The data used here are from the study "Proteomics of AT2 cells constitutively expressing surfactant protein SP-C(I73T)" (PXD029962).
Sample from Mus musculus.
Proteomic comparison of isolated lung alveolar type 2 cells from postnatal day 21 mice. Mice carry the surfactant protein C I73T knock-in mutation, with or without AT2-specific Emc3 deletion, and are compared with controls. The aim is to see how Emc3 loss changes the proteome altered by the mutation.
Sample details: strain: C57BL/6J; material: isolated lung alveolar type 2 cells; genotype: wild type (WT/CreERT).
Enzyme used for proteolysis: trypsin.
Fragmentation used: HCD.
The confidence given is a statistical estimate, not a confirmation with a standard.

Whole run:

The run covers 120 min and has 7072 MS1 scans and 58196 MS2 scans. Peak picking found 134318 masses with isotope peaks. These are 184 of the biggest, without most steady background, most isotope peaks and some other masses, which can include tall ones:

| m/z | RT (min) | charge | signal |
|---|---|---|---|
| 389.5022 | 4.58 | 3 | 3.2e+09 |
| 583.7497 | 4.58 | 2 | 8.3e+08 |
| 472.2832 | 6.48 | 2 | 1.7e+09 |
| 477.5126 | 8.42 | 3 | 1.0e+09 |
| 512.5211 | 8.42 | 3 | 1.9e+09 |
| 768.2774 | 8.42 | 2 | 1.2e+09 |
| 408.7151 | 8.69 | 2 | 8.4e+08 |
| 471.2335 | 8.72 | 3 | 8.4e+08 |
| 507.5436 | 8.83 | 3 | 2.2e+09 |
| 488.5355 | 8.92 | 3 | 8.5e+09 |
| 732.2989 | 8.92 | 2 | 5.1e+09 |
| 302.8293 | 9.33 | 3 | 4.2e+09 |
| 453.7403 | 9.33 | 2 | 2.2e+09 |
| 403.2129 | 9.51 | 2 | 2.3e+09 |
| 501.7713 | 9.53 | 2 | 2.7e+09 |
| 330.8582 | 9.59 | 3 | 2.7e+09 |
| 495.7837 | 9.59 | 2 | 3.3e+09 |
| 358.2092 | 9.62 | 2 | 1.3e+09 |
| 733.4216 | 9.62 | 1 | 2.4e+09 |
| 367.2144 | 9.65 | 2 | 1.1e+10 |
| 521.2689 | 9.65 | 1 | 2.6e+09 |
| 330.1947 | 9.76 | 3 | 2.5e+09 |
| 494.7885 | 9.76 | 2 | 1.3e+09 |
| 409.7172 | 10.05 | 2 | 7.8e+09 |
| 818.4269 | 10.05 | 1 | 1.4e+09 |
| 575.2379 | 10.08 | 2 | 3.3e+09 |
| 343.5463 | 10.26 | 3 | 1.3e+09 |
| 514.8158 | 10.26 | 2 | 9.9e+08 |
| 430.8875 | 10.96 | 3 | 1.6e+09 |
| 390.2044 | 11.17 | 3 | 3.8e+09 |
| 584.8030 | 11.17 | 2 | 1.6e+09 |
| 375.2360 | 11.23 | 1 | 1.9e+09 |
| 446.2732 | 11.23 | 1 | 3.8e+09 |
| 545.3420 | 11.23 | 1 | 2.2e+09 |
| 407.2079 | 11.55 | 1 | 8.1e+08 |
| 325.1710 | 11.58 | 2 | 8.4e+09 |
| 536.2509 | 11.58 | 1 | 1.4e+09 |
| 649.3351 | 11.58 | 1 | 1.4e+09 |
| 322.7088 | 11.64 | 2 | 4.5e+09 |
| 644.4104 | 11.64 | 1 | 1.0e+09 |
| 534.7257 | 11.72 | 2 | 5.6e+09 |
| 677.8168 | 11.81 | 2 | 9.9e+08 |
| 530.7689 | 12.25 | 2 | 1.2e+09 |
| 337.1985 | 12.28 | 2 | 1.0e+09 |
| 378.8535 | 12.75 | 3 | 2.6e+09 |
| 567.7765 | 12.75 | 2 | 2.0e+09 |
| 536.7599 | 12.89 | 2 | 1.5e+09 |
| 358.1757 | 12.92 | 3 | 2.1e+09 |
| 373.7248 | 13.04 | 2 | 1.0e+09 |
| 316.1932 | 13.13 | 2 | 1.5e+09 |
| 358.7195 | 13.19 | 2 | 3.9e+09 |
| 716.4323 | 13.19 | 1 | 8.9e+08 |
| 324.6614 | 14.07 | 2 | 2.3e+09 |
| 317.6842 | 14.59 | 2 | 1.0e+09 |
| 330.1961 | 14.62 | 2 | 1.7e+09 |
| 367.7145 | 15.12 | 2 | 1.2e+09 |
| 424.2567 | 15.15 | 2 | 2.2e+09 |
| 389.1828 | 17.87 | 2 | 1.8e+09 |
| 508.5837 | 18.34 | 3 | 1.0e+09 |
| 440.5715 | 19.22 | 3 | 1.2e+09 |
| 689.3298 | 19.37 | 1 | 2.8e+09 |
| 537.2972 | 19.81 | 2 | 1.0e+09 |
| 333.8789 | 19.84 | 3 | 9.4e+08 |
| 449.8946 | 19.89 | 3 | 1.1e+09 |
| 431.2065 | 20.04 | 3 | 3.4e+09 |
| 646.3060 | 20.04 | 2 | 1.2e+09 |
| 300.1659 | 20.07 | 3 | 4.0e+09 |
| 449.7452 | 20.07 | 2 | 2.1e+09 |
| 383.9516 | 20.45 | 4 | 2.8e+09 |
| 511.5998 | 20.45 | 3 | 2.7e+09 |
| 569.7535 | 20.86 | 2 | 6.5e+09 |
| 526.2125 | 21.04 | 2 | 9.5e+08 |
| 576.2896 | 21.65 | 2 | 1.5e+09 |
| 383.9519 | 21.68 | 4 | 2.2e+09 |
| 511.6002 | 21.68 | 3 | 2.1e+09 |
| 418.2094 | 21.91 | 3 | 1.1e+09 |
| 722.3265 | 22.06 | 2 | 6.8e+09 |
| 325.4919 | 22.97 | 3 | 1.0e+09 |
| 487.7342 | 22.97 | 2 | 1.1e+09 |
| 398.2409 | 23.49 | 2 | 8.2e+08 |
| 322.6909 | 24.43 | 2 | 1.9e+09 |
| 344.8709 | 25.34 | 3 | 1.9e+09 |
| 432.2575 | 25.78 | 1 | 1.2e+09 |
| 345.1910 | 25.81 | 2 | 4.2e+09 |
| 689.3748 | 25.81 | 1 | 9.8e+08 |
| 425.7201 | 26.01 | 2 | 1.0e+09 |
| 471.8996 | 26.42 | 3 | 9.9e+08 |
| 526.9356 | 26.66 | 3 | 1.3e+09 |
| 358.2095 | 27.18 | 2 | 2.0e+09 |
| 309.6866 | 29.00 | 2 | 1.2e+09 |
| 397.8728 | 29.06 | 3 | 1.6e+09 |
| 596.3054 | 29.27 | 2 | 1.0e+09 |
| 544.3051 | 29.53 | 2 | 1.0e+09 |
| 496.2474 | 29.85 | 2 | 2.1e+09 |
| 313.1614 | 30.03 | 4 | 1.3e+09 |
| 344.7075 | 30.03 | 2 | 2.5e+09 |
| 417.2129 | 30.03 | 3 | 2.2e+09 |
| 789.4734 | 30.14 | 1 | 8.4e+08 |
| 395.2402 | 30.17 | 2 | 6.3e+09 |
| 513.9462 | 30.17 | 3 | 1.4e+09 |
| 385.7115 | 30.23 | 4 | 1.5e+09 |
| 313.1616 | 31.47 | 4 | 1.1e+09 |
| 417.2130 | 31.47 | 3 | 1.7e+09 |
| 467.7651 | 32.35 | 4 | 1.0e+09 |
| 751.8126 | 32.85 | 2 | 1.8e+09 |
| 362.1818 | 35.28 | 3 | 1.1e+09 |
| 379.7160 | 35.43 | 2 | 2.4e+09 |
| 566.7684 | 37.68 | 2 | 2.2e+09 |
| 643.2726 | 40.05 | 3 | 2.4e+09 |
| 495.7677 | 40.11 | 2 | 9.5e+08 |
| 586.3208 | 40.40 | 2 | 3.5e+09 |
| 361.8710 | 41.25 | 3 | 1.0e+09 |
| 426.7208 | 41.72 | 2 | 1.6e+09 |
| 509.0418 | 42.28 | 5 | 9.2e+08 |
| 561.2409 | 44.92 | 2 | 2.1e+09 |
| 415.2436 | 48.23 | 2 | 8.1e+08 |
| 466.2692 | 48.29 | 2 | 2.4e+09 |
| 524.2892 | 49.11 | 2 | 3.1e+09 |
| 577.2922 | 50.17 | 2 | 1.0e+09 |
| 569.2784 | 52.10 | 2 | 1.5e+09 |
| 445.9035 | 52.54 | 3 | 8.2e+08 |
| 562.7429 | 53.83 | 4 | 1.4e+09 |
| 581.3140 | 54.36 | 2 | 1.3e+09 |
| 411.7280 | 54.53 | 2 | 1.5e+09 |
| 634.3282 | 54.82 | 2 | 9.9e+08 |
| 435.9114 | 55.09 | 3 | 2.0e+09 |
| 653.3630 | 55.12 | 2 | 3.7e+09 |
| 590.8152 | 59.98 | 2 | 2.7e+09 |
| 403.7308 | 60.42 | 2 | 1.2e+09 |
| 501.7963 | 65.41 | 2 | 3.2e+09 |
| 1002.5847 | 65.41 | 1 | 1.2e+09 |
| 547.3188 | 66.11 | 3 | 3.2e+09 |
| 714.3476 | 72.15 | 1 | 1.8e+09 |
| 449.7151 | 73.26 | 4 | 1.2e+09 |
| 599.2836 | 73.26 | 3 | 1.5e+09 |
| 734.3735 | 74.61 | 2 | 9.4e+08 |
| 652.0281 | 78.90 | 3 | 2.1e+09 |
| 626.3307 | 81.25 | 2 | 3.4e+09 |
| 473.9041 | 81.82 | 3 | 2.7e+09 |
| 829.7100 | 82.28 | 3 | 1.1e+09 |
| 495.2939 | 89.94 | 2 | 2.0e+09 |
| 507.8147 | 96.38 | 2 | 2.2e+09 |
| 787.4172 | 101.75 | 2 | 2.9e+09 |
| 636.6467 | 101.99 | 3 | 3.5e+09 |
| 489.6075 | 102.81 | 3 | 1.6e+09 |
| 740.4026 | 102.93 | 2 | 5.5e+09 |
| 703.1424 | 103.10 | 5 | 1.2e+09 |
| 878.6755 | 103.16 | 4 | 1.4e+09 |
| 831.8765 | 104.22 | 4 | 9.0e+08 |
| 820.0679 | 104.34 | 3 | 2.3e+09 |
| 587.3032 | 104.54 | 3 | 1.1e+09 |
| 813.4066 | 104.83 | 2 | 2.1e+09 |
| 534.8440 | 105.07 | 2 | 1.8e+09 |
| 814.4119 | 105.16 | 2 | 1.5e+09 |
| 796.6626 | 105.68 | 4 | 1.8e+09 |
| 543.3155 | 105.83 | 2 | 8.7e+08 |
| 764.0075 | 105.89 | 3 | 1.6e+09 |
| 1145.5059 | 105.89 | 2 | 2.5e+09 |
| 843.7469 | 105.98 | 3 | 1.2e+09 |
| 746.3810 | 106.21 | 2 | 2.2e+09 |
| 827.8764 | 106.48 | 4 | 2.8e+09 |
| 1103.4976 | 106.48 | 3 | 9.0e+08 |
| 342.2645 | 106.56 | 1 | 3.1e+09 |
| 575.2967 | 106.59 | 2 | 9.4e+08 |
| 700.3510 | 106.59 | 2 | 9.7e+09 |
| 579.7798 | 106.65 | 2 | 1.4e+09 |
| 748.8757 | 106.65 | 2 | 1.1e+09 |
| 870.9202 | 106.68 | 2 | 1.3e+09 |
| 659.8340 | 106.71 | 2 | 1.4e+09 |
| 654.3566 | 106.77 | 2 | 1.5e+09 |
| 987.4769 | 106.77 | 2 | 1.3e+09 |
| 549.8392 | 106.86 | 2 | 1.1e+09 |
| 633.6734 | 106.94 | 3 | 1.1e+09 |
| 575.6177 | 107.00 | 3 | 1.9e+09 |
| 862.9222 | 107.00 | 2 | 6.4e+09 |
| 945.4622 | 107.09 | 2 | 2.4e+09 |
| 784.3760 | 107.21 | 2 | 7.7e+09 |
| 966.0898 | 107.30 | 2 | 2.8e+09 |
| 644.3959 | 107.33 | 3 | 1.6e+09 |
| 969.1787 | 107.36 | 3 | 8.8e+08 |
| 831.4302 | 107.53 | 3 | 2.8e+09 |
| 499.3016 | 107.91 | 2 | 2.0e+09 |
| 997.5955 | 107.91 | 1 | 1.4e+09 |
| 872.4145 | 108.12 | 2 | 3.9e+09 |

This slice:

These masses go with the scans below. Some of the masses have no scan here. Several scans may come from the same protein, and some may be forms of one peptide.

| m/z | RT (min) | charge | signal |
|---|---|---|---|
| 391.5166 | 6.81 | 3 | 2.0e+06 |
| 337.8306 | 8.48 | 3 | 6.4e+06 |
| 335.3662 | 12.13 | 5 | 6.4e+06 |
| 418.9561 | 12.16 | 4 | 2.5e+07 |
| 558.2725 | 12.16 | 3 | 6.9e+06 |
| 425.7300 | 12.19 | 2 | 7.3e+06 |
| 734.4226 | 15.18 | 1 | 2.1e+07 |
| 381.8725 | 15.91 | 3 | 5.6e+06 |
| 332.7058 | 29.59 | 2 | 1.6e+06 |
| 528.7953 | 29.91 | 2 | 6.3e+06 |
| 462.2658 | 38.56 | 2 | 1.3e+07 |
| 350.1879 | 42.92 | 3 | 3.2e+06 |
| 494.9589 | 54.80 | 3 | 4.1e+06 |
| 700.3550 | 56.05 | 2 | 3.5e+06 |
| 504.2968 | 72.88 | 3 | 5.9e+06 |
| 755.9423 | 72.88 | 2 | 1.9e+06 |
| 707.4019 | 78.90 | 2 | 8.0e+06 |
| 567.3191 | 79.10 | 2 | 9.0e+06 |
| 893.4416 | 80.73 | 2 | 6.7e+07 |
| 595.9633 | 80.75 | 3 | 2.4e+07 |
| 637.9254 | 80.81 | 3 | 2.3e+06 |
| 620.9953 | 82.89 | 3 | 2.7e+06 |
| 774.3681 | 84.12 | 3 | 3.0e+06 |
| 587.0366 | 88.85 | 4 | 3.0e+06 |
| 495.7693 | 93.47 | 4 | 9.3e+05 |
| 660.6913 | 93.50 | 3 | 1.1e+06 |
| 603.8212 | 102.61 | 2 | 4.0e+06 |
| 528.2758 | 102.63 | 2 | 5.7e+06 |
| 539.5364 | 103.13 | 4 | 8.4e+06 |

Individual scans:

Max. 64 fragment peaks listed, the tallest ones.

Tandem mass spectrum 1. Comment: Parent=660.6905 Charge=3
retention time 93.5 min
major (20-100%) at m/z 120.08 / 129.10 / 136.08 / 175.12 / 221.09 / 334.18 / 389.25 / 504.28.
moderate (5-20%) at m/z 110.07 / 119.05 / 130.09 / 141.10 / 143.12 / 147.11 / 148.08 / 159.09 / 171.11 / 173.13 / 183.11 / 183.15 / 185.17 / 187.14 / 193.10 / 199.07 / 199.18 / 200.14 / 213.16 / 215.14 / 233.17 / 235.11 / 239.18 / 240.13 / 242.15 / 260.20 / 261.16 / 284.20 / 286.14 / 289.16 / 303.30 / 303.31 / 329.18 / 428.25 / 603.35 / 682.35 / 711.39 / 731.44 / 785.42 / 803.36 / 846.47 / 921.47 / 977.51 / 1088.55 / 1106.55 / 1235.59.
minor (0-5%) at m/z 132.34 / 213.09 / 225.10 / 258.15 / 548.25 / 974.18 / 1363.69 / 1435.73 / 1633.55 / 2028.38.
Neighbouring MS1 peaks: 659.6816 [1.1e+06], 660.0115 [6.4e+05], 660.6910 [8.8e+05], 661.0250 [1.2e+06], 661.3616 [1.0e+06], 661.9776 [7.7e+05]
Assignment: YGLLVAKEEMDKVDTLR (high)
Source protein: Dynein axonemal heavy chain 5 (Dnah5, Q8VHE6)
Fragment assignments: 136.08 is Imm-Y, 175.12 is y1, 193.10 is a2, 221.09 is b2, 284.20 is GLL internal, 329.18 is AKE internal, 334.18 is b3, 389.25 is y3, 428.25 is VAKE internal, 504.28 is y4, 603.35 is y5, 682.35 is y11^2+, 731.44 is y6, 846.47 is y7, 977.51 is y8, 1088.55 is y9-H2O, 1106.55 is y9, 1235.59 is y10, 1363.69 is y11

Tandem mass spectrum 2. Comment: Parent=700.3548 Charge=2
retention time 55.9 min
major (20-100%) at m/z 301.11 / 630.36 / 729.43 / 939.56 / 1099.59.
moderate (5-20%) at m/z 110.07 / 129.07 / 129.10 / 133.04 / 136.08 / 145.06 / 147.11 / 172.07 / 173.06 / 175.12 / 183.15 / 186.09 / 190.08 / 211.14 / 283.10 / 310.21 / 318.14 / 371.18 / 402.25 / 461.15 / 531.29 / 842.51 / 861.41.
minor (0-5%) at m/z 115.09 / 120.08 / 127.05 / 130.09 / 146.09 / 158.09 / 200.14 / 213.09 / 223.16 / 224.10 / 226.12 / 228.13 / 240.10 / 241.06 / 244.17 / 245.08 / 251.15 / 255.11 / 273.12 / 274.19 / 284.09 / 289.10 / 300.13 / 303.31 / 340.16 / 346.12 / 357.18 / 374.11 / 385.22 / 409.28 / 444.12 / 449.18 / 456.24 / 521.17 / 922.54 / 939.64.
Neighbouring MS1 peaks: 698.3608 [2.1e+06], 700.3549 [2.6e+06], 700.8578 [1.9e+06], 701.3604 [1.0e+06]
Assignment: DGQC(cam)PLVVEQVR (high)
Source protein: Leucine-rich repeat-containing protein 47 (Lrrc47, Q505F5)
Fragment assignments: 133.04 is Imm-C(cam), 145.06 is a2, 158.09 is y1-NH3, 173.06 is b2, 175.12 is y1, 183.15 is PL-CO internal, 186.09 is GQ internal, 200.14 is QV-CO internal, 211.14 is PL internal, 228.13 is QV internal, 273.12 is a3, 274.19 is y2, 283.10 is b3-H2O, 284.09 is b3-NH3, 289.10 is QC(cam) internal, 301.11 is b3, 310.21 is PLV internal, 346.12 is GQC(cam) internal, 357.18 is VEQ internal, 371.18 is C(cam)PL internal, 385.22 is y3-NH3, 402.25 is y3, 409.28 is PLVV internal, 444.12 is b4-NH3, 456.24 is VVEQ internal, 461.15 is b4, 531.29 is y4, 630.36 is y5, 729.43 is y6, 842.51 is y7, 922.54 is y8-NH3, 939.56 is y8, 1099.59 is y9

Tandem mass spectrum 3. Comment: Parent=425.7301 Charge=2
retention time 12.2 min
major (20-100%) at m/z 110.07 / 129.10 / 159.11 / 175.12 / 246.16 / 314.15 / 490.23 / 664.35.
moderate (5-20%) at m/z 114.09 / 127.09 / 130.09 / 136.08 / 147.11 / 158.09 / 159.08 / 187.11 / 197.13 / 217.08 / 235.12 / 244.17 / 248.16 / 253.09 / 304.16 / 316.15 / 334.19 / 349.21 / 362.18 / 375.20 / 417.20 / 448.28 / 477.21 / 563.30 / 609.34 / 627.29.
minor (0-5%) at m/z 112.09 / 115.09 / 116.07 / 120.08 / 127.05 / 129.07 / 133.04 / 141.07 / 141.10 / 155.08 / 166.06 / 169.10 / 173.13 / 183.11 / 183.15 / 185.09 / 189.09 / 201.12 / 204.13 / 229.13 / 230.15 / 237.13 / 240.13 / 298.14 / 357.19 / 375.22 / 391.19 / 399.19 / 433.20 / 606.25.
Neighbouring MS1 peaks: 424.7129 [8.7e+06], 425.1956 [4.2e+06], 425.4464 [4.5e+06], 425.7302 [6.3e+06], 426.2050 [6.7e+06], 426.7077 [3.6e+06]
Assignment: SVTDVTTK (high)
Source protein: DnaJ homolog subfamily C member 1 (Dnajc1, Q61712)
Fragment assignments: 129.10 is y1-H2O, 130.09 is y1-NH3, 147.11 is y1, 159.11 is a2, 169.10 is b2-H2O, 187.11 is b2, 230.15 is y2-H2O, 248.16 is y2, 298.14 is VTD-H2O internal, 316.15 is VTD internal, 349.21 is y3, 417.20 is TDVT internal, 448.28 is y4, 563.30 is y5, 664.35 is y6

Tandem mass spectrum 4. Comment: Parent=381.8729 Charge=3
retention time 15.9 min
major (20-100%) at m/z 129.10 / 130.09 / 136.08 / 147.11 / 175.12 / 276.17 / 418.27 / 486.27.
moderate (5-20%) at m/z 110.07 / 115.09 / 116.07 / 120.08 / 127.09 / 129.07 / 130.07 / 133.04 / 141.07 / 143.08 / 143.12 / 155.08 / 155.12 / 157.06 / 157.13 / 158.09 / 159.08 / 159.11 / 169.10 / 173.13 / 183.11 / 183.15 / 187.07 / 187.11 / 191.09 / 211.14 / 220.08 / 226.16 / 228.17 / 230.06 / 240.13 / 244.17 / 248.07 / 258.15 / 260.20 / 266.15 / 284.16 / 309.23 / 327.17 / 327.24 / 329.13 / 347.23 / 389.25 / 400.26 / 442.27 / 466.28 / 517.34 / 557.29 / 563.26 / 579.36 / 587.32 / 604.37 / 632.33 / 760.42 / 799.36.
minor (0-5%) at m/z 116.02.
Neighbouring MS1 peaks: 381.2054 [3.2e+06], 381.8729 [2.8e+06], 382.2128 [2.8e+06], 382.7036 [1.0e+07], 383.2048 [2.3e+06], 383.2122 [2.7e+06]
Assignment: KVVDDTN(-nh3)ITR (medium)
Source protein: Keratin, type I cytoskeletal 18 (Krt18, P05784) (or a close relative), if the peptide is right
Fragment assignments: 155.12 is b3-H2O^2+, 158.09 is y1-NH3, 175.12 is y1, 211.14 is b2-NH3, 228.17 is b2, 276.17 is y2, 309.23 is b3-H2O, 327.24 is b3, 389.25 is y3, 442.27 is b4, 486.27 is y4, 557.29 is b5, 587.32 is y5, 799.36 is y7-H2O

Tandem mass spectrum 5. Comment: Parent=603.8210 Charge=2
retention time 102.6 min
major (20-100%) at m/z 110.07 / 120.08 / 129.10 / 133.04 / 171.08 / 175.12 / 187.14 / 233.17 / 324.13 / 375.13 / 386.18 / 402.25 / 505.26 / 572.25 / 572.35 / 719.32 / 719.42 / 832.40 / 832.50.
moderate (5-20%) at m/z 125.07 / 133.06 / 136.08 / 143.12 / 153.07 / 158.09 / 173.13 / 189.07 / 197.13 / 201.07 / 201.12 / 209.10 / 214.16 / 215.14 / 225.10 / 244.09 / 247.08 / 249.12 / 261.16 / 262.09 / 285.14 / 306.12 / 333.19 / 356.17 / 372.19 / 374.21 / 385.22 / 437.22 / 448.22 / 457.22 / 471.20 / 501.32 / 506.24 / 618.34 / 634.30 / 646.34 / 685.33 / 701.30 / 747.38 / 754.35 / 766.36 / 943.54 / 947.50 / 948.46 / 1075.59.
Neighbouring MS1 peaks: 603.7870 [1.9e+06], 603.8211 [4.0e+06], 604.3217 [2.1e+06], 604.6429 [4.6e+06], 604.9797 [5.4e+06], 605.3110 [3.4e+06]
Assignment: MDQLFAVGGLR (high)
Source protein: Dynein axonemal heavy chain 5 (Dnah5, Q8VHE6)
Fragment assignments: 120.08 is Imm-F, 158.09 is y1-NH3, 175.12 is y1, 247.08 is b2, 375.13 is b3, 385.22 is y4-NH3, 402.25 is y4, 501.32 is y5, 572.35 is y6, 719.42 is y7, 832.50 is y8, 943.54 is y9-NH3, 1075.59 is y10
Likely also present: LDTHPAMVTVLEMGAAR, 3+, precursor 604.65. Ions: 374.21 is y4, 505.26 is y5, 634.30 is y6, 747.38 is y7, 766.36 is b7, 947.50 is y9

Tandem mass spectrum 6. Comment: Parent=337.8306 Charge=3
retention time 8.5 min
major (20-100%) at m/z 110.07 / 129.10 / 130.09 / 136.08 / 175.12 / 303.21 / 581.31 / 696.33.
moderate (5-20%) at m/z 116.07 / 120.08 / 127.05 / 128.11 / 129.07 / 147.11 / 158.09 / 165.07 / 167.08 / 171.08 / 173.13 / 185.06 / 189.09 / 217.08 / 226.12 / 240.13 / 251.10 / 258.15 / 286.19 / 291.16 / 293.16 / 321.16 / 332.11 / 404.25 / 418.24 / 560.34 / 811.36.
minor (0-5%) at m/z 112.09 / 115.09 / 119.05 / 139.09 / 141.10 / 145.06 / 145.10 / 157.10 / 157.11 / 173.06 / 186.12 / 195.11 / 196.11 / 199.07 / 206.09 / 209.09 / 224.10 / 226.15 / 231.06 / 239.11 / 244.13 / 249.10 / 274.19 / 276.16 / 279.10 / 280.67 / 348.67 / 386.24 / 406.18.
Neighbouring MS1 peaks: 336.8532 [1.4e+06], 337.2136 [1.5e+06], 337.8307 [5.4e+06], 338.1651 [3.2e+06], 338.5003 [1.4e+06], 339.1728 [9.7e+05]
Assignment: VTDDYDKR (high)
Source protein: Dynein axonemal heavy chain 5 (Dnah5, Q8VHE6)
Fragment assignments: 112.09 is Imm-R-NH3, 136.08 is Imm-Y, 157.11 is y1-H2O, 158.09 is y1-NH3, 173.13 is a2, 175.12 is y1, 189.09 is TD-CO internal, 199.07 is TD-H2O internal, 217.08 is TD internal, 231.06 is DD internal, 244.13 is DK internal, 251.10 is DY-CO internal, 279.10 is DY internal, 286.19 is y2-NH3, 291.16 is y4^2+, 303.21 is y2, 332.11 is TDD internal, 348.67 is y5^2+, 406.18 is y6^2+, 418.24 is y3, 581.31 is y4, 696.33 is y5, 811.36 is y6

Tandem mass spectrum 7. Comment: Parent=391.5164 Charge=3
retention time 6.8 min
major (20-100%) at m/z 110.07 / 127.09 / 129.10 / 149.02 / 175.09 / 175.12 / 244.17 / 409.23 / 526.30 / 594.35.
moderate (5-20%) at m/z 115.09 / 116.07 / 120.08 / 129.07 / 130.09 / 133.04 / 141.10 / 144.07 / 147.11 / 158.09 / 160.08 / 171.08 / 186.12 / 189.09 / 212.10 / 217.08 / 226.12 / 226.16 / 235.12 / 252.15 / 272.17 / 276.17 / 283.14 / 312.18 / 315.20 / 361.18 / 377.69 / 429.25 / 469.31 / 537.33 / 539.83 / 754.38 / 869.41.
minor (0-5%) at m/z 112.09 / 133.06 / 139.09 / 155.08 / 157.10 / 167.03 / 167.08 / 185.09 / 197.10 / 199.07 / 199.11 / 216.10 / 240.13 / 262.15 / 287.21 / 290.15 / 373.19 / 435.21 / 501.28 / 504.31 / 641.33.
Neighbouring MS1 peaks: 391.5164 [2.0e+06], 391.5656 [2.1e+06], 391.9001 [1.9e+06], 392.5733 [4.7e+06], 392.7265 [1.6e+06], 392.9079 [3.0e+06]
Assignment: AMTDC(cam)GKPHR (high)
Source protein: Dynein axonemal heavy chain 5 (Dnah5, Q8VHE6)
Fragment assignments: 110.07 is Imm-H, 112.09 is Imm-R-NH3, 133.04 is Imm-C(cam), 158.09 is y1-NH3, 175.09 is a2, 175.12 is y1, 312.18 is y2, 377.69 is y6^2+, 409.23 is y3, 435.21 is y7^2+, 537.33 is y4, 594.35 is y5, 754.38 is y6, 869.41 is y7

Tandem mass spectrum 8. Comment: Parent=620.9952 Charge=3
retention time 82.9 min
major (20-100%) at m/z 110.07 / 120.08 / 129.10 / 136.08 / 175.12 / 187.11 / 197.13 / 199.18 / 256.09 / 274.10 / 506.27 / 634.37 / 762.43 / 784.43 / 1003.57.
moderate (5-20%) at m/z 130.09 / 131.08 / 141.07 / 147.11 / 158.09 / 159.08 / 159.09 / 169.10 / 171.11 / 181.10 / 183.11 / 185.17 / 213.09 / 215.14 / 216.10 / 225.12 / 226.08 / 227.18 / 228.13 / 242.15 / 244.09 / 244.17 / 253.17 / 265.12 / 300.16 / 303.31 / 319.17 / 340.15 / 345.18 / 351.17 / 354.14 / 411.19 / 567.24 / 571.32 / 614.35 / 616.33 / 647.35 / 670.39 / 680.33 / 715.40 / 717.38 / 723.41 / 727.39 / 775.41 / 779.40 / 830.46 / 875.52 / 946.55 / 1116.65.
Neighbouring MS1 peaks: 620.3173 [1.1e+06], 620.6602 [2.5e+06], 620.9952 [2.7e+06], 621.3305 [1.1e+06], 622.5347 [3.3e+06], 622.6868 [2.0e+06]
Assignment: ASDVQNELGALQPSFRK isolated at M+1 (high)
Source protein: Dynein axonemal heavy chain 5 (Dnah5, Q8VHE6)
Fragment assignments: 120.08 is Imm-F, 129.10 is y1-H2O, 130.09 is y1-NH3, 131.08 is a2, 141.07 is b2-H2O, 147.11 is y1, 159.08 is b2, 242.15 is LGA internal, 256.09 is b3-H2O, 274.10 is b3, 300.16 is ELG internal, 614.35 is y11-H2O^2+, 634.37 is y5, 762.43 is y6, 875.52 is y7, 946.55 is y8, 1003.57 is y9, 1116.65 is y10

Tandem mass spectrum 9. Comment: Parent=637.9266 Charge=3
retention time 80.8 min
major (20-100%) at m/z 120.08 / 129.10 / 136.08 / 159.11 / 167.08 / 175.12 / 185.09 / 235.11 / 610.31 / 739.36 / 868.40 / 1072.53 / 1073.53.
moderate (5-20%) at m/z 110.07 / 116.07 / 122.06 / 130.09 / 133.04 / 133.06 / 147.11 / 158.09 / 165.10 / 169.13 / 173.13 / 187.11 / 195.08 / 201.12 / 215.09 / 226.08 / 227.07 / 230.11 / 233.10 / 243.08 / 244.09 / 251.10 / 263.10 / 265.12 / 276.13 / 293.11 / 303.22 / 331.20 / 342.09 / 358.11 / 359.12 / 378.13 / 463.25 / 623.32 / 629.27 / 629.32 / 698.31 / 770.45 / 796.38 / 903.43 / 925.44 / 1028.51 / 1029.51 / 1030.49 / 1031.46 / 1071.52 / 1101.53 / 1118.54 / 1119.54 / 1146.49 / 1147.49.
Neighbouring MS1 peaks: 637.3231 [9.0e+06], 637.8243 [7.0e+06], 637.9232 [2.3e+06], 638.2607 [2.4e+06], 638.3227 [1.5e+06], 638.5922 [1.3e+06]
Assignment: EMDFDQDYEEFC(cam)KR (high)
Source protein: Dynein axonemal heavy chain 5 (Dnah5, Q8VHE6)
Fragment assignments: 120.08 is Imm-F, 133.04 is Imm-C(cam), 136.08 is Imm-Y, 158.09 is y1-NH3, 175.12 is y1, 233.10 is a2, 243.08 is b2-H2O, 303.22 is y2, 358.11 is b3-H2O, 359.12 is DQD internal, 378.13 is DFD internal, 463.25 is y3, 610.31 is y4, 629.27 is y9-NH3^2+, 739.36 is y5, 868.40 is y6, 1031.46 is y7, 1146.49 is y8, 1147.49 is y8 M+1

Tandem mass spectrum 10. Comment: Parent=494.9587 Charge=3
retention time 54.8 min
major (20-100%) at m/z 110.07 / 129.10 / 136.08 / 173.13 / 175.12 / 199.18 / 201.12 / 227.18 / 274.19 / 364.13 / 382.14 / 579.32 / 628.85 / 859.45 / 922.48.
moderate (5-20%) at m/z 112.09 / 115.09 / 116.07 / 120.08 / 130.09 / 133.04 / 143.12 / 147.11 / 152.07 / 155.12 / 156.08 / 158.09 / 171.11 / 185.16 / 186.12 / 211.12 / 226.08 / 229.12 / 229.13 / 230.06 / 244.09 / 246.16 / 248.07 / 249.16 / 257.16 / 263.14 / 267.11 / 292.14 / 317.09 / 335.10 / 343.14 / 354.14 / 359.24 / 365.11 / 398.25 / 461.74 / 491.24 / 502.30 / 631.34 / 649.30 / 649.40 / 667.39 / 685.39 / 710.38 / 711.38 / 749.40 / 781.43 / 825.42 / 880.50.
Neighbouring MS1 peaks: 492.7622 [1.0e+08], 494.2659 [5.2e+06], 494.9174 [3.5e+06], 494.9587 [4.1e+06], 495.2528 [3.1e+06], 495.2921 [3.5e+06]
Assignment: LLVAARPTAVNMAR (high)
Source protein: Methylthioribose-1-phosphate isomerase (Mri1, Q9CQT1)
Fragment assignments: 112.09 is Imm-R-NH3, 158.09 is y1-NH3, 175.12 is y1, 199.18 is a2, 227.18 is b2, 229.13 is y2-NH3, 246.16 is y2, 398.25 is VAAR internal, 491.24 is y4, 579.32 is y11^2+, 628.85 is y12^2+, 685.39 is y13^2+, 859.45 is y8

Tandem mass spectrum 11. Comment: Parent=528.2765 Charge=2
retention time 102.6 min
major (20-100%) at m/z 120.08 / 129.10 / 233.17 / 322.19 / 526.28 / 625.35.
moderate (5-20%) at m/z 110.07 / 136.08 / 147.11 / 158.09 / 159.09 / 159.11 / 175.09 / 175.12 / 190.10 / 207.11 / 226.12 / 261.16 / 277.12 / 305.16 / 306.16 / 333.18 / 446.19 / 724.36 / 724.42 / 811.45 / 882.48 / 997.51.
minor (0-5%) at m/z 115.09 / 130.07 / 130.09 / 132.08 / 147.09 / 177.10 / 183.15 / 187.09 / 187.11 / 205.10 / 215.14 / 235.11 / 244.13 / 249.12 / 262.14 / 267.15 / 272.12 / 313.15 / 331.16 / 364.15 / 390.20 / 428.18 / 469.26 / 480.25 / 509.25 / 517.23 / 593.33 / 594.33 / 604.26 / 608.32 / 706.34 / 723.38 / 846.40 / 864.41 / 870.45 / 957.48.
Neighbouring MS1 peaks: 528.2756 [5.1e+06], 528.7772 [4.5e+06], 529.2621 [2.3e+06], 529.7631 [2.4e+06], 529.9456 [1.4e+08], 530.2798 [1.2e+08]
Assignment: VSFELFADK (high)
Source protein: Peptidyl-prolyl cis-trans isomerase A (Ppia, P17742)
Fragment assignments: 120.08 is Imm-F, 129.10 is y1-H2O, 130.09 is y1-NH3, 147.11 is y1, 159.11 is a2, 187.11 is b2, 244.13 is y2-H2O, 262.14 is y2, 333.18 is y3, 364.15 is SFE internal, 390.20 is FEL internal, 480.25 is y4, 593.33 is y5, 723.38 is b6

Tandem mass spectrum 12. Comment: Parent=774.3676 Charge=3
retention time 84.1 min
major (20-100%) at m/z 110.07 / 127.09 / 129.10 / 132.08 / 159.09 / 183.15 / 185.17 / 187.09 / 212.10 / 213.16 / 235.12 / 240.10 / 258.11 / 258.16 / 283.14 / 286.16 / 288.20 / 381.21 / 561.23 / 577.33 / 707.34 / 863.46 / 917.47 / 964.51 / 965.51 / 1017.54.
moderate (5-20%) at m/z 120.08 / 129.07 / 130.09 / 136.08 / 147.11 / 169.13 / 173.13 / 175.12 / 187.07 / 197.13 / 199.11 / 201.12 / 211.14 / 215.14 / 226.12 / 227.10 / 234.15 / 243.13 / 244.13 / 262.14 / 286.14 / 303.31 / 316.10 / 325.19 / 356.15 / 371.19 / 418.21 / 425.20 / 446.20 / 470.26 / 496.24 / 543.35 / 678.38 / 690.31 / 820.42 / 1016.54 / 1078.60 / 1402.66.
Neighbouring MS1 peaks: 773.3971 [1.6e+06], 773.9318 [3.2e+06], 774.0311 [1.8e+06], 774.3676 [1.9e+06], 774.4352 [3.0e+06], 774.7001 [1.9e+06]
Assignment: VWFDKENPEEEPLPNAYDK isolated at M+1 (fairly high)
Source protein: Dynein axonemal heavy chain 5 (Dnah5, Q8VHE6)
Fragment assignments: 120.08 is Imm-F, 129.10 is y1-H2O, 130.09 is y1-NH3, 136.08 is Imm-Y, 147.11 is y1, 159.09 is Imm-W, 244.13 is y2-H2O, 258.16 is a2, 262.14 is y2, 283.14 is PNA internal, 286.16 is b2, 325.19 is LPN internal, 356.15 is PEE internal, 425.20 is y3, 446.20 is PNAY internal, 496.24 is y4, 561.23 is PNAYD internal, 690.31 is y6-NH3, 707.34 is y6, 820.42 is y7, 917.47 is y8

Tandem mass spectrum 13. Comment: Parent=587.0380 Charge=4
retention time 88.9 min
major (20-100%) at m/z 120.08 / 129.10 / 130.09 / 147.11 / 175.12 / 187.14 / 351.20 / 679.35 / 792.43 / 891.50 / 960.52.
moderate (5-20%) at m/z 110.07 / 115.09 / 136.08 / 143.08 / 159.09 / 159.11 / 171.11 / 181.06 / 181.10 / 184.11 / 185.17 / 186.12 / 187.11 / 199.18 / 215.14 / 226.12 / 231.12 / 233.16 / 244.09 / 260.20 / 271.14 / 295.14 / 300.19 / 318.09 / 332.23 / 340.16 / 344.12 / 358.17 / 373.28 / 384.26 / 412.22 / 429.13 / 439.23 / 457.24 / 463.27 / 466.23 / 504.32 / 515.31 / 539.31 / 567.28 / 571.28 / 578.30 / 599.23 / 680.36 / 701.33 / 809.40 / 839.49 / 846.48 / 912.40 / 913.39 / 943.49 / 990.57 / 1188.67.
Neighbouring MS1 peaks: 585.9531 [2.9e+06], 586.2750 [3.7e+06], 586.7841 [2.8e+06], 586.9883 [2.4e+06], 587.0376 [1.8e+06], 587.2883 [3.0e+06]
Assignment: AAQDSDLVKHEVDQELTDGFK (fairly high)
Source protein: Torsin-1A-interacting protein 1 (Tor1aip1, Q921T2)
Fragment assignments: 110.07 is Imm-H, 115.09 is a2, 120.08 is Imm-F, 129.10 is y1-H2O, 130.09 is y1-NH3, 143.08 is b2, 147.11 is y1, 271.14 is b3, 318.09 is DSD internal, 351.20 is y3, 466.23 is y4, 567.28 is y5, 680.36 is y6, 809.40 is y7
Likely also present: TLNNDIMLIK, 2+, precursor 587.83. Ions: 215.14 is b2, 260.20 is y2, 373.28 is y3, 504.32 is y4, 846.48 is y7, 960.52 is y8

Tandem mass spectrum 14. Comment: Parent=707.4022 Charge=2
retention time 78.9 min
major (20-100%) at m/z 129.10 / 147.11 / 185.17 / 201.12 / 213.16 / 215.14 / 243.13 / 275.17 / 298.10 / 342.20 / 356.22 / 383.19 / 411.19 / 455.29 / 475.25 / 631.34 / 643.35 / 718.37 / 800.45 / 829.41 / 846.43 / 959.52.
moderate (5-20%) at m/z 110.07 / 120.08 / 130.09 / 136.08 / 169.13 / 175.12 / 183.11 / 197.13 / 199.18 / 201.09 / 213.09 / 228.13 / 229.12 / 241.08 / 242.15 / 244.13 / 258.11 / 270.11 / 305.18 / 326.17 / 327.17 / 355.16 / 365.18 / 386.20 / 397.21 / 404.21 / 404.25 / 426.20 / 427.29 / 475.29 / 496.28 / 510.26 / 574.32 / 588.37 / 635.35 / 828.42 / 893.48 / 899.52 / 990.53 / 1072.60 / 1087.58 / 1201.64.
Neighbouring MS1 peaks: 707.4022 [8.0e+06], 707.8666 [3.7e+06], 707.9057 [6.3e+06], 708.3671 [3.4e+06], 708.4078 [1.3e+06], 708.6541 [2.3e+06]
Assignment: VLELIQSGVAEGAK (high)
Source protein: Retinal dehydrogenase 2 (Aldh1a2, Q62148)
Fragment assignments: 129.10 is y1-H2O, 130.09 is y1-NH3, 147.11 is y1, 185.17 is a2, 201.09 is AE internal, 201.12 is y2-NH3, 213.16 is b2, 215.14 is LE-CO internal, 228.13 is GVA internal, 242.15 is IQ internal, 243.13 is LE internal, 244.13 is SGV internal, 258.11 is AEG internal, 275.17 is y3, 342.20 is b3, 356.22 is LEL internal, 386.20 is y4-H2O, 404.21 is y4, 427.29 is a4, 455.29 is b4, 475.25 is y5, 574.32 is y6, 631.34 is y7, 718.37 is y8, 828.42 is y9-H2O, 829.41 is y9-NH3, 846.43 is y9, 959.52 is y10, 1072.60 is y11, 1201.64 is y12

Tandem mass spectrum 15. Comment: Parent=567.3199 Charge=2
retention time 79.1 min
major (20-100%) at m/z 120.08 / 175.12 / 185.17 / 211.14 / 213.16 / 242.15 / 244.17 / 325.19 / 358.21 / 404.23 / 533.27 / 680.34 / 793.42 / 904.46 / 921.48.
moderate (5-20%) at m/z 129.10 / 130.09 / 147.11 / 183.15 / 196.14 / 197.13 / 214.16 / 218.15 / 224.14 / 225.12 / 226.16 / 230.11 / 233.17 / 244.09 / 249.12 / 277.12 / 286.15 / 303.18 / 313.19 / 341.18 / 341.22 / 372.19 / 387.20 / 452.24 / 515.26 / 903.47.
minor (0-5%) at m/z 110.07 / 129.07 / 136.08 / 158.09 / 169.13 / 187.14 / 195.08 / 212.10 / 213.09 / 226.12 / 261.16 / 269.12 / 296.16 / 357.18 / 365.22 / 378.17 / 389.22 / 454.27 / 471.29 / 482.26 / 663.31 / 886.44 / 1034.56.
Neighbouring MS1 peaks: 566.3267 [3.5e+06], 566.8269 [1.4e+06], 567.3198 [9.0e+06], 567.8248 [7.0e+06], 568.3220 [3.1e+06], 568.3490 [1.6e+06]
Assignment: VIQLFETQR (high)
Source protein: Dynein axonemal heavy chain 5 (Dnah5, Q8VHE6)
Fragment assignments: 120.08 is Imm-F, 158.09 is y1-NH3, 175.12 is y1, 185.17 is a2, 212.10 is TQ-H2O internal, 213.16 is b2, 214.16 is IQ-CO internal, 230.11 is TQ internal, 233.17 is LF-CO internal, 242.15 is IQ internal, 249.12 is FE-CO internal, 261.16 is LF internal, 277.12 is FE internal, 286.15 is y2-NH3, 303.18 is y2, 341.22 is b3, 378.17 is FET internal, 387.20 is y3-NH3, 389.22 is QLF internal, 404.23 is y3, 452.24 is y7-H2O^2+, 515.26 is y4-H2O, 533.27 is y4, 663.31 is y5-NH3, 680.34 is y5, 793.42 is y6, 903.47 is y7-H2O, 904.46 is y7-NH3, 921.48 is y7, 1034.56 is y8

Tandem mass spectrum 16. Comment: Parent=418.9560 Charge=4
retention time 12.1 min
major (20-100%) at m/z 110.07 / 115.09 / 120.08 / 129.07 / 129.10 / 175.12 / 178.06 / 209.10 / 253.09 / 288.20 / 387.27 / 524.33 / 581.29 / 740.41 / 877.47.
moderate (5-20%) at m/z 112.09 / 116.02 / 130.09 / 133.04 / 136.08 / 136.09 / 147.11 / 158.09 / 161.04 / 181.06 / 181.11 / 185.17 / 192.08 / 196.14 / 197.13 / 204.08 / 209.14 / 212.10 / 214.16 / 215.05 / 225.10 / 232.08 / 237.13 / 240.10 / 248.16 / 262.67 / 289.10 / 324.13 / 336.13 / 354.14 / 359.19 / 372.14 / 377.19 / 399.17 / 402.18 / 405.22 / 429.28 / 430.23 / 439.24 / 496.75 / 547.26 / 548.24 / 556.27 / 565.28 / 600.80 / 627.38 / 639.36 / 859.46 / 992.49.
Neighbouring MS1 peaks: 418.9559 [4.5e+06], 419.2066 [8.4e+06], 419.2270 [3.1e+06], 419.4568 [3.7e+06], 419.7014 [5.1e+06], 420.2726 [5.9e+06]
Assignment: AC(cam)QIAHDHTDHVIR (high)
Source protein: Cytochrome P450 4B1 (Cyp4b1, Q64462)
Fragment assignments: 110.07 is Imm-H, 112.09 is Imm-R-NH3, 133.04 is Imm-C(cam), 158.09 is y1-NH3, 175.12 is y1, 181.11 is AH-CO internal, 204.08 is a2, 209.10 is AH internal, 209.14 is HV-CO internal, 225.10 is HD-CO internal, 232.08 is b2, 237.13 is HV internal, 253.09 is HD internal, 262.67 is y4^2+, 288.20 is y2, 289.10 is C(cam)Q internal, 324.13 is AHD internal, 336.13 is DHT-H2O internal, 354.14 is DHT internal, 377.19 is y9^3+, 387.27 is y3, 402.18 is C(cam)QI internal, 430.23 is y7-H2O^2+, 439.24 is y7^2+, 496.75 is y8^2+, 524.33 is y4, 556.27 is y9-H2O^2+, 565.28 is y9^2+, 600.80 is y10^2+, 639.36 is y5, 740.41 is y6, 859.46 is y7-H2O, 877.47 is y7, 992.49 is y8

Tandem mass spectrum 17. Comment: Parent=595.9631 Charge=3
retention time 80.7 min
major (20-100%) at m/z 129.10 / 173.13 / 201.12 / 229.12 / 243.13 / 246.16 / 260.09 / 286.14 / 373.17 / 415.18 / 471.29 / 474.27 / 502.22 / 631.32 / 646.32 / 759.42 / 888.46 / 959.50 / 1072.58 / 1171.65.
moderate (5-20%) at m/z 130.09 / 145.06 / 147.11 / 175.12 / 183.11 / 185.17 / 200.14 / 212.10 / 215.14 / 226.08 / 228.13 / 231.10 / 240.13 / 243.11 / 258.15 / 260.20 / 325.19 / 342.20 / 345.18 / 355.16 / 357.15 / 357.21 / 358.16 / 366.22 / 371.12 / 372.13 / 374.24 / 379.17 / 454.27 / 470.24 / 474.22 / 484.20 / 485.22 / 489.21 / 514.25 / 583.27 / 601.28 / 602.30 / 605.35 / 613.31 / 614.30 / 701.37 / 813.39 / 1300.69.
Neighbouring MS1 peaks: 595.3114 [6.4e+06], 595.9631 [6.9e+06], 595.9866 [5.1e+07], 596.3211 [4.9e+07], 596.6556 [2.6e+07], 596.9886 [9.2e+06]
Assignment: NQNINLENSLGDVEAR (fairly high)
Source protein: Keratin, type I cytoskeletal 18 (Krt18, P05784) (or a close relative)
Fragment assignments: 175.12 is y1, 226.08 is b2-NH3, 243.11 is b2, 246.16 is y2, 357.15 is b3, 470.24 is b4, 474.27 is y4, 646.32 is y6
Likely also present: ISGDLEVLAEKC(cam)PNLK, 3+, precursor 595.99. Ions: 147.11 is y1, 201.12 is b2, 258.15 is b3, 260.20 is y2, 373.17 is b4, 374.24 is y3, 471.29 is y4, 631.32 is y5, 759.42 is y6, 888.46 is y7, 959.50 is y8, 1072.58 is y9, 1171.65 is y10, 1300.69 is y11

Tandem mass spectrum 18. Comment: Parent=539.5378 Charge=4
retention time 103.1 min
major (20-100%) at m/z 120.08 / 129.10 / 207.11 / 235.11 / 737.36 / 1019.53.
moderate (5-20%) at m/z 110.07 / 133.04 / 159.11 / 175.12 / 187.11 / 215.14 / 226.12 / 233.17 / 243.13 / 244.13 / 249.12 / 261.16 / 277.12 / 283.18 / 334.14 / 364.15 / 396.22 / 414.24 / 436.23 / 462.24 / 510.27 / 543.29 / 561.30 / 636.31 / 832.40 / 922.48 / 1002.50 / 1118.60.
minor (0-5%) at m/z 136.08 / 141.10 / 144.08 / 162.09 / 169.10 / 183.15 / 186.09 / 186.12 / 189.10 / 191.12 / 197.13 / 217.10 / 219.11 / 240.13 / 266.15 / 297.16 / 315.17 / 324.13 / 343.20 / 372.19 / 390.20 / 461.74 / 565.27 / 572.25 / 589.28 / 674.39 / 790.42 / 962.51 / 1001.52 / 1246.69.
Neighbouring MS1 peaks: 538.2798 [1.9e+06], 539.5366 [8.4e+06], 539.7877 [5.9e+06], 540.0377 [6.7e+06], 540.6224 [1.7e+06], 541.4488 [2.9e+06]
Assignment: VSFELFADKVPK(cam)TAENFR (fairly high)
Source protein: Peptidyl-prolyl cis-trans isomerase A (Ppia, P17742)
Fragment assignments: 120.08 is Imm-F, 159.11 is a2, 169.10 is b2-H2O, 175.12 is y1, 187.11 is b2, 191.12 is FA-CO internal, 197.13 is VP internal, 207.11 is SF-CO internal, 215.14 is EL-CO internal, 217.10 is SF-H2O internal, 219.11 is FA internal, 233.17 is LF-CO internal, 235.11 is SF internal, 243.13 is EL internal, 244.13 is DK internal, 249.12 is FE-CO internal, 261.16 is LF internal, 277.12 is FE internal, 283.18 is PK(cam) internal, 315.17 is ADK internal, 334.14 is FAD internal, 343.20 is DKV internal, 364.15 is SFE internal, 372.19 is FEL-H2O internal, 390.20 is FEL internal, 414.24 is ADKV internal, 436.23 is y3, 461.74 is y7^2+, 462.24 is FADK internal, 510.27 is y8^2+, 565.27 is y4, 636.31 is y5, 737.36 is y6, 790.42 is y13^2+, 922.48 is y7, 1001.52 is y8-H2O, 1002.50 is y8-NH3, 1019.53 is y8, 1118.60 is y9, 1246.69 is y10

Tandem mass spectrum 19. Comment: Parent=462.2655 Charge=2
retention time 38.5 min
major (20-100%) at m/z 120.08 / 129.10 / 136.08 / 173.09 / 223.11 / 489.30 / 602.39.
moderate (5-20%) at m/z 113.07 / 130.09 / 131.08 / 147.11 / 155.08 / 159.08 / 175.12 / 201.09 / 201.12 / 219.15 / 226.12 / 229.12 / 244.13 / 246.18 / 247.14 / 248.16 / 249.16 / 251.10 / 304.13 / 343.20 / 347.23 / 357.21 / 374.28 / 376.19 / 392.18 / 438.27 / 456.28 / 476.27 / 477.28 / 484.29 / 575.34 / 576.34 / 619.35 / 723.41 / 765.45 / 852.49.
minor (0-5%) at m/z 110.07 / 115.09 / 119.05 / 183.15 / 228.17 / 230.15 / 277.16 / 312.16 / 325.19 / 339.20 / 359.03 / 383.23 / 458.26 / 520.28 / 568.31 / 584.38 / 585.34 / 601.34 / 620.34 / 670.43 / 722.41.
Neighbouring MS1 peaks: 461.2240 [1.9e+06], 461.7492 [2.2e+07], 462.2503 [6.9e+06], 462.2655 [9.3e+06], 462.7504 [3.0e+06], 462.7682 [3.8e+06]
Assignment: ASYLDKVK (high)
Source protein: Keratin, type I cytoskeletal 18 (Krt18, P05784) (or a close relative)
Fragment assignments: 129.10 is y1-H2O, 130.09 is y1-NH3, 131.08 is a2, 136.08 is Imm-Y, 147.11 is y1, 159.08 is b2, 228.17 is y2-H2O, 246.18 is y2, 304.13 is b3-H2O, 343.20 is DKV internal, 357.21 is LDK internal, 374.28 is y3, 383.23 is y6^2+, 392.18 is YLD internal, 456.28 is LDKV internal, 489.30 is y4, 520.28 is YLDK internal, 584.38 is y5-H2O, 602.39 is y5, 765.45 is y6, 852.49 is y7

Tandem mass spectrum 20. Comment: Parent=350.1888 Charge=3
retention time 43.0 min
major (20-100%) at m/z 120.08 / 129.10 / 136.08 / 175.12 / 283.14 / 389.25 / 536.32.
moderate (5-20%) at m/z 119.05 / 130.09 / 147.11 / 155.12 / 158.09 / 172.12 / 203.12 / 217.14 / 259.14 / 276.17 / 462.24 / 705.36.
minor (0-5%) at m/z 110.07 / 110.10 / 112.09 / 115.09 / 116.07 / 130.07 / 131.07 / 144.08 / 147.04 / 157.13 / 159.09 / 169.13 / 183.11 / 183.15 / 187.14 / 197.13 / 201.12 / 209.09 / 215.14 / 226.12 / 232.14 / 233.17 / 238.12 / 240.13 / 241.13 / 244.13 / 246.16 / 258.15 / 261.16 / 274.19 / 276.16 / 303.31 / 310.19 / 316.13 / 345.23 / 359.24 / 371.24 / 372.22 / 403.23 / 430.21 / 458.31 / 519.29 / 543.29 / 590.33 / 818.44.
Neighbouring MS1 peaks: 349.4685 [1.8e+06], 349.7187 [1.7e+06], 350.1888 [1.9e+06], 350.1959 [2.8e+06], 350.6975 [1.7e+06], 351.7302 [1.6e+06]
Assignment: VMLDKWEK (fairly high); IDPDAFITR isolated at M+1 (very low)
Source protein: Cytochrome P450 4B1 (Cyp4b1, Q64462) (or a close relative)
Fragment assignments for the leading candidate: 129.10 is y1-H2O, 130.09 is y1-NH3, 147.11 is y1, 159.09 is Imm-W, 203.12 is a2, 258.15 is y2-H2O, 276.16 is y2, 462.24 is y3, 590.33 is y4, 705.36 is y5, 818.44 is y6

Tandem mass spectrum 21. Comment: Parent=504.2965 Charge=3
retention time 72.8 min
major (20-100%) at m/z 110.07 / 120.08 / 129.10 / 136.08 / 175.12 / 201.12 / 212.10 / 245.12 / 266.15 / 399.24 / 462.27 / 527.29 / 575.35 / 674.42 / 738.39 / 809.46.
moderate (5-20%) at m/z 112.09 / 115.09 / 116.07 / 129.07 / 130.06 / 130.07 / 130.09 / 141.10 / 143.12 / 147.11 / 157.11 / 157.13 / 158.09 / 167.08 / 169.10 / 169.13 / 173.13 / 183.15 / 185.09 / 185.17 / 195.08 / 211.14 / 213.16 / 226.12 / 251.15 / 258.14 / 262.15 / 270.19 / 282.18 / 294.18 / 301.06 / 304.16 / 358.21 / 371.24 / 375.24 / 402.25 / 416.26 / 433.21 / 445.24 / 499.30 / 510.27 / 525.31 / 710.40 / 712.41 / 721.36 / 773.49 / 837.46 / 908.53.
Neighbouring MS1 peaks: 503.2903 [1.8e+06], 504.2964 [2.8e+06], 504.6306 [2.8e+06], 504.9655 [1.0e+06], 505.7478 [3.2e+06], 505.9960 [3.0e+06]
Assignment: RLEQPNVVISLSR (high)
Source protein: H-2 class II histocompatibility antigen, A beta chain (H2-Ab1, P14483) (or a close relative)
Fragment assignments: 112.09 is Imm-R-NH3, 157.11 is y1-H2O, 158.09 is y1-NH3, 173.13 is IS-CO internal, 175.12 is y1, 185.17 is VI-CO internal, 201.12 is IS internal, 212.10 is PN internal, 213.16 is VI internal, 226.12 is QP internal, 245.12 is y2-NH3, 262.15 is y2, 270.19 is b2, 304.16 is b5-NH3^2+, 358.21 is y3-NH3, 371.24 is a3, 375.24 is y3, 399.24 is b3, 445.24 is y4-NH3, 462.27 is y4, 499.30 is a4, 510.27 is b4-NH3, 525.31 is b9^2+, 527.29 is b4, 575.35 is y5, 674.42 is y6, 710.40 is a6, 721.36 is b6-NH3, 738.39 is b6, 773.49 is y7, 809.46 is a7, 837.46 is b7

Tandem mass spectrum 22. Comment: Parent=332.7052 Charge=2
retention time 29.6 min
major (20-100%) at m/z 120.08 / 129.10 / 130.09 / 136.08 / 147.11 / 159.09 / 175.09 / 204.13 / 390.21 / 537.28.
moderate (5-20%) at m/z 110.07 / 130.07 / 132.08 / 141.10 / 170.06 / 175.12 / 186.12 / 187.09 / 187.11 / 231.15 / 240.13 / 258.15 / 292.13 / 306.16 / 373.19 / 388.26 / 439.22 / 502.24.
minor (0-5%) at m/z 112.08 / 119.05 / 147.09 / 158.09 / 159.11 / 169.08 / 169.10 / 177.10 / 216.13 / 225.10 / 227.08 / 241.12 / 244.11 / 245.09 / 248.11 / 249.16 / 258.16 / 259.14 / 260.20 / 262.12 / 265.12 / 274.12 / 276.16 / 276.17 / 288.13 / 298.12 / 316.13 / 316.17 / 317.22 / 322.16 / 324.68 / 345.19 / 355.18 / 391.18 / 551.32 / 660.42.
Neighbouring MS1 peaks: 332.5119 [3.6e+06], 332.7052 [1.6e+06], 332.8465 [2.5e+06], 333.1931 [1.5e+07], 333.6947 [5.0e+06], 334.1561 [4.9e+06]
Assignment: unidentified

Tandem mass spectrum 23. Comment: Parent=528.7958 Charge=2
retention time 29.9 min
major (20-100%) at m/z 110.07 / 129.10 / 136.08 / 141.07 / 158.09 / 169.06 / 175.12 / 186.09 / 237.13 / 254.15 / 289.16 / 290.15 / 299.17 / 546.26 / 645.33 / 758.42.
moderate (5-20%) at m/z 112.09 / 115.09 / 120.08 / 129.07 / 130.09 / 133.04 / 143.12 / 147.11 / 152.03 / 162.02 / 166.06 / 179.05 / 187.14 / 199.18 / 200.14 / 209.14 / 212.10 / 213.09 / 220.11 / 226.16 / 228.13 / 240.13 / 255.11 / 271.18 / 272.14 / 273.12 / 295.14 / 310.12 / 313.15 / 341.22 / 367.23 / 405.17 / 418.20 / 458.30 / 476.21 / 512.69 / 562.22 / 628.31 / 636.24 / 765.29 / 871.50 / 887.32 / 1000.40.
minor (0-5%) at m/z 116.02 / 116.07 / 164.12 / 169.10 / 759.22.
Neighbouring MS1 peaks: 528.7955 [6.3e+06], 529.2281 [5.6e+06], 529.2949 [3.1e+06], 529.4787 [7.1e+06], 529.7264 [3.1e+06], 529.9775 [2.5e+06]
Assignment: ANLIVQENR (high)
Source protein: Dynein axonemal heavy chain 5 (Dnah5, Q8VHE6)
Fragment assignments: 112.09 is Imm-R-NH3, 158.09 is a2, 169.06 is b2-NH3, 175.12 is y1, 186.09 is b2, 200.14 is NL-CO internal, 228.13 is NL internal, 271.18 is a3, 272.14 is y2-NH3, 289.16 is y2, 299.17 is b3, 341.22 is NLI internal, 418.20 is y3, 546.26 is y4, 628.31 is y5-NH3, 645.33 is y5, 758.42 is y6, 871.50 is y7
Likely also present: VHKEC(cam)C(cam)HGDLLEC(cam)ADDR, 4+, precursor 529.23. Ions: 237.13 is b2, 290.15 is y2, 405.17 is y3, 476.21 is y4, 636.24 is y5, 765.29 is y6

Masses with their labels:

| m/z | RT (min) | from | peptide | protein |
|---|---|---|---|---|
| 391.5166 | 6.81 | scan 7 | AMTDC(cam)GKPHR | Dnah5 |
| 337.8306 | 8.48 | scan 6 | VTDDYDKR | Dnah5 |
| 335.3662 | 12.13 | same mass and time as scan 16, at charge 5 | AC(cam)QIAHDHTDHVIR | Cyp4b1 |
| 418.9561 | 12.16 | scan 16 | AC(cam)QIAHDHTDHVIR | Cyp4b1 |
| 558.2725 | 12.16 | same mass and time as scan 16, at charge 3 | AC(cam)QIAHDHTDHVIR | Cyp4b1 |
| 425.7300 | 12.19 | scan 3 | SVTDVTTK | Dnajc1 |
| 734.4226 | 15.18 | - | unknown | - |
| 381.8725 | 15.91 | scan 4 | KVVDDTN(-nh3)ITR (uncertain) | Krt18 (or a close relative), if the peptide is right |
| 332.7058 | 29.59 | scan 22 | unknown | - |
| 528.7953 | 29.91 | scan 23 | ANLIVQENR | Dnah5 |
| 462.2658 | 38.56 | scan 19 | ASYLDKVK | Krt18 (or a close relative) |
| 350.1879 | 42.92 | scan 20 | VMLDKWEK | Cyp4b1 (or a close relative) |
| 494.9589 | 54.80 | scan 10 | LLVAARPTAVNMAR | Mri1 |
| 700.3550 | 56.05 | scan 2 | DGQC(cam)PLVVEQVR | Lrrc47 |
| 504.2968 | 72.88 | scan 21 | RLEQPNVVISLSR | H2-Ab1 (or a close relative) |
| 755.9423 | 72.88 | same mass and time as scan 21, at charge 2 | RLEQPNVVISLSR | H2-Ab1 (or a close relative) |
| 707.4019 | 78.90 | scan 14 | VLELIQSGVAEGAK | Aldh1a2 |
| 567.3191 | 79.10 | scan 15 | VIQLFETQR | Dnah5 |
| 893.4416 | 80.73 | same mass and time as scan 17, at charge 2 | NQNINLENSLGDVEAR | Krt18 (or a close relative) |
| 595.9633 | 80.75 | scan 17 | NQNINLENSLGDVEAR | Krt18 (or a close relative) |
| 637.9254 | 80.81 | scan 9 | EMDFDQDYEEFC(cam)KR | Dnah5 |
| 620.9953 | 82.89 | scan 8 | ASDVQNELGALQPSFRK isolated at M+1 | Dnah5 |
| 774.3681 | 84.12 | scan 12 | VWFDKENPEEEPLPNAYDK isolated at M+1 | Dnah5 |
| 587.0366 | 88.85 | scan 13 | AAQDSDLVKHEVDQELTDGFK | Tor1aip1 |
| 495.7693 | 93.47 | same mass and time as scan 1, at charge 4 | YGLLVAKEEMDKVDTLR | Dnah5 |
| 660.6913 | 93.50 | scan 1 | YGLLVAKEEMDKVDTLR | Dnah5 |
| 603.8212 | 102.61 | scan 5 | MDQLFAVGGLR | Dnah5 |
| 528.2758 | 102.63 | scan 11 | VSFELFADK | Ppia |
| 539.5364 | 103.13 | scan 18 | VSFELFADKVPK(cam)TAENFR | Ppia |

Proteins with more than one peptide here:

- Scans 1, 5, 6, 7, 8, 9, 12, 15 and 23: 9 peptides of Dynein axonemal heavy chain 5 (Dnah5, Q8VHE6). These scans cover residues 68-78, 530-543, 1284-1300, 1310-1326, 2242-2250, 2275-2284, 3425-3433, 3968-3986 and 4252-4259 of its 4621 residues.
- Scans 11 and 18: 2 peptides of Peptidyl-prolyl cis-trans isomerase A (Ppia, P17742). These scans cover residues 20-37 of its 164 residues.
- Scans 16 and 20: 2 peptides of Cytochrome P450 4B1 (Cyp4b1, Q64462). These scans cover residues 163-170 and 249-262 of its 511 residues. 1 of the peptides could also come from a close relative.
- Scans 17 and 19: 2 peptides of Keratin, type I cytoskeletal 18 (Krt18, P05784). These scans cover residues 84-91 and 308-323 of its 423 residues. Scan 4 may belong here too.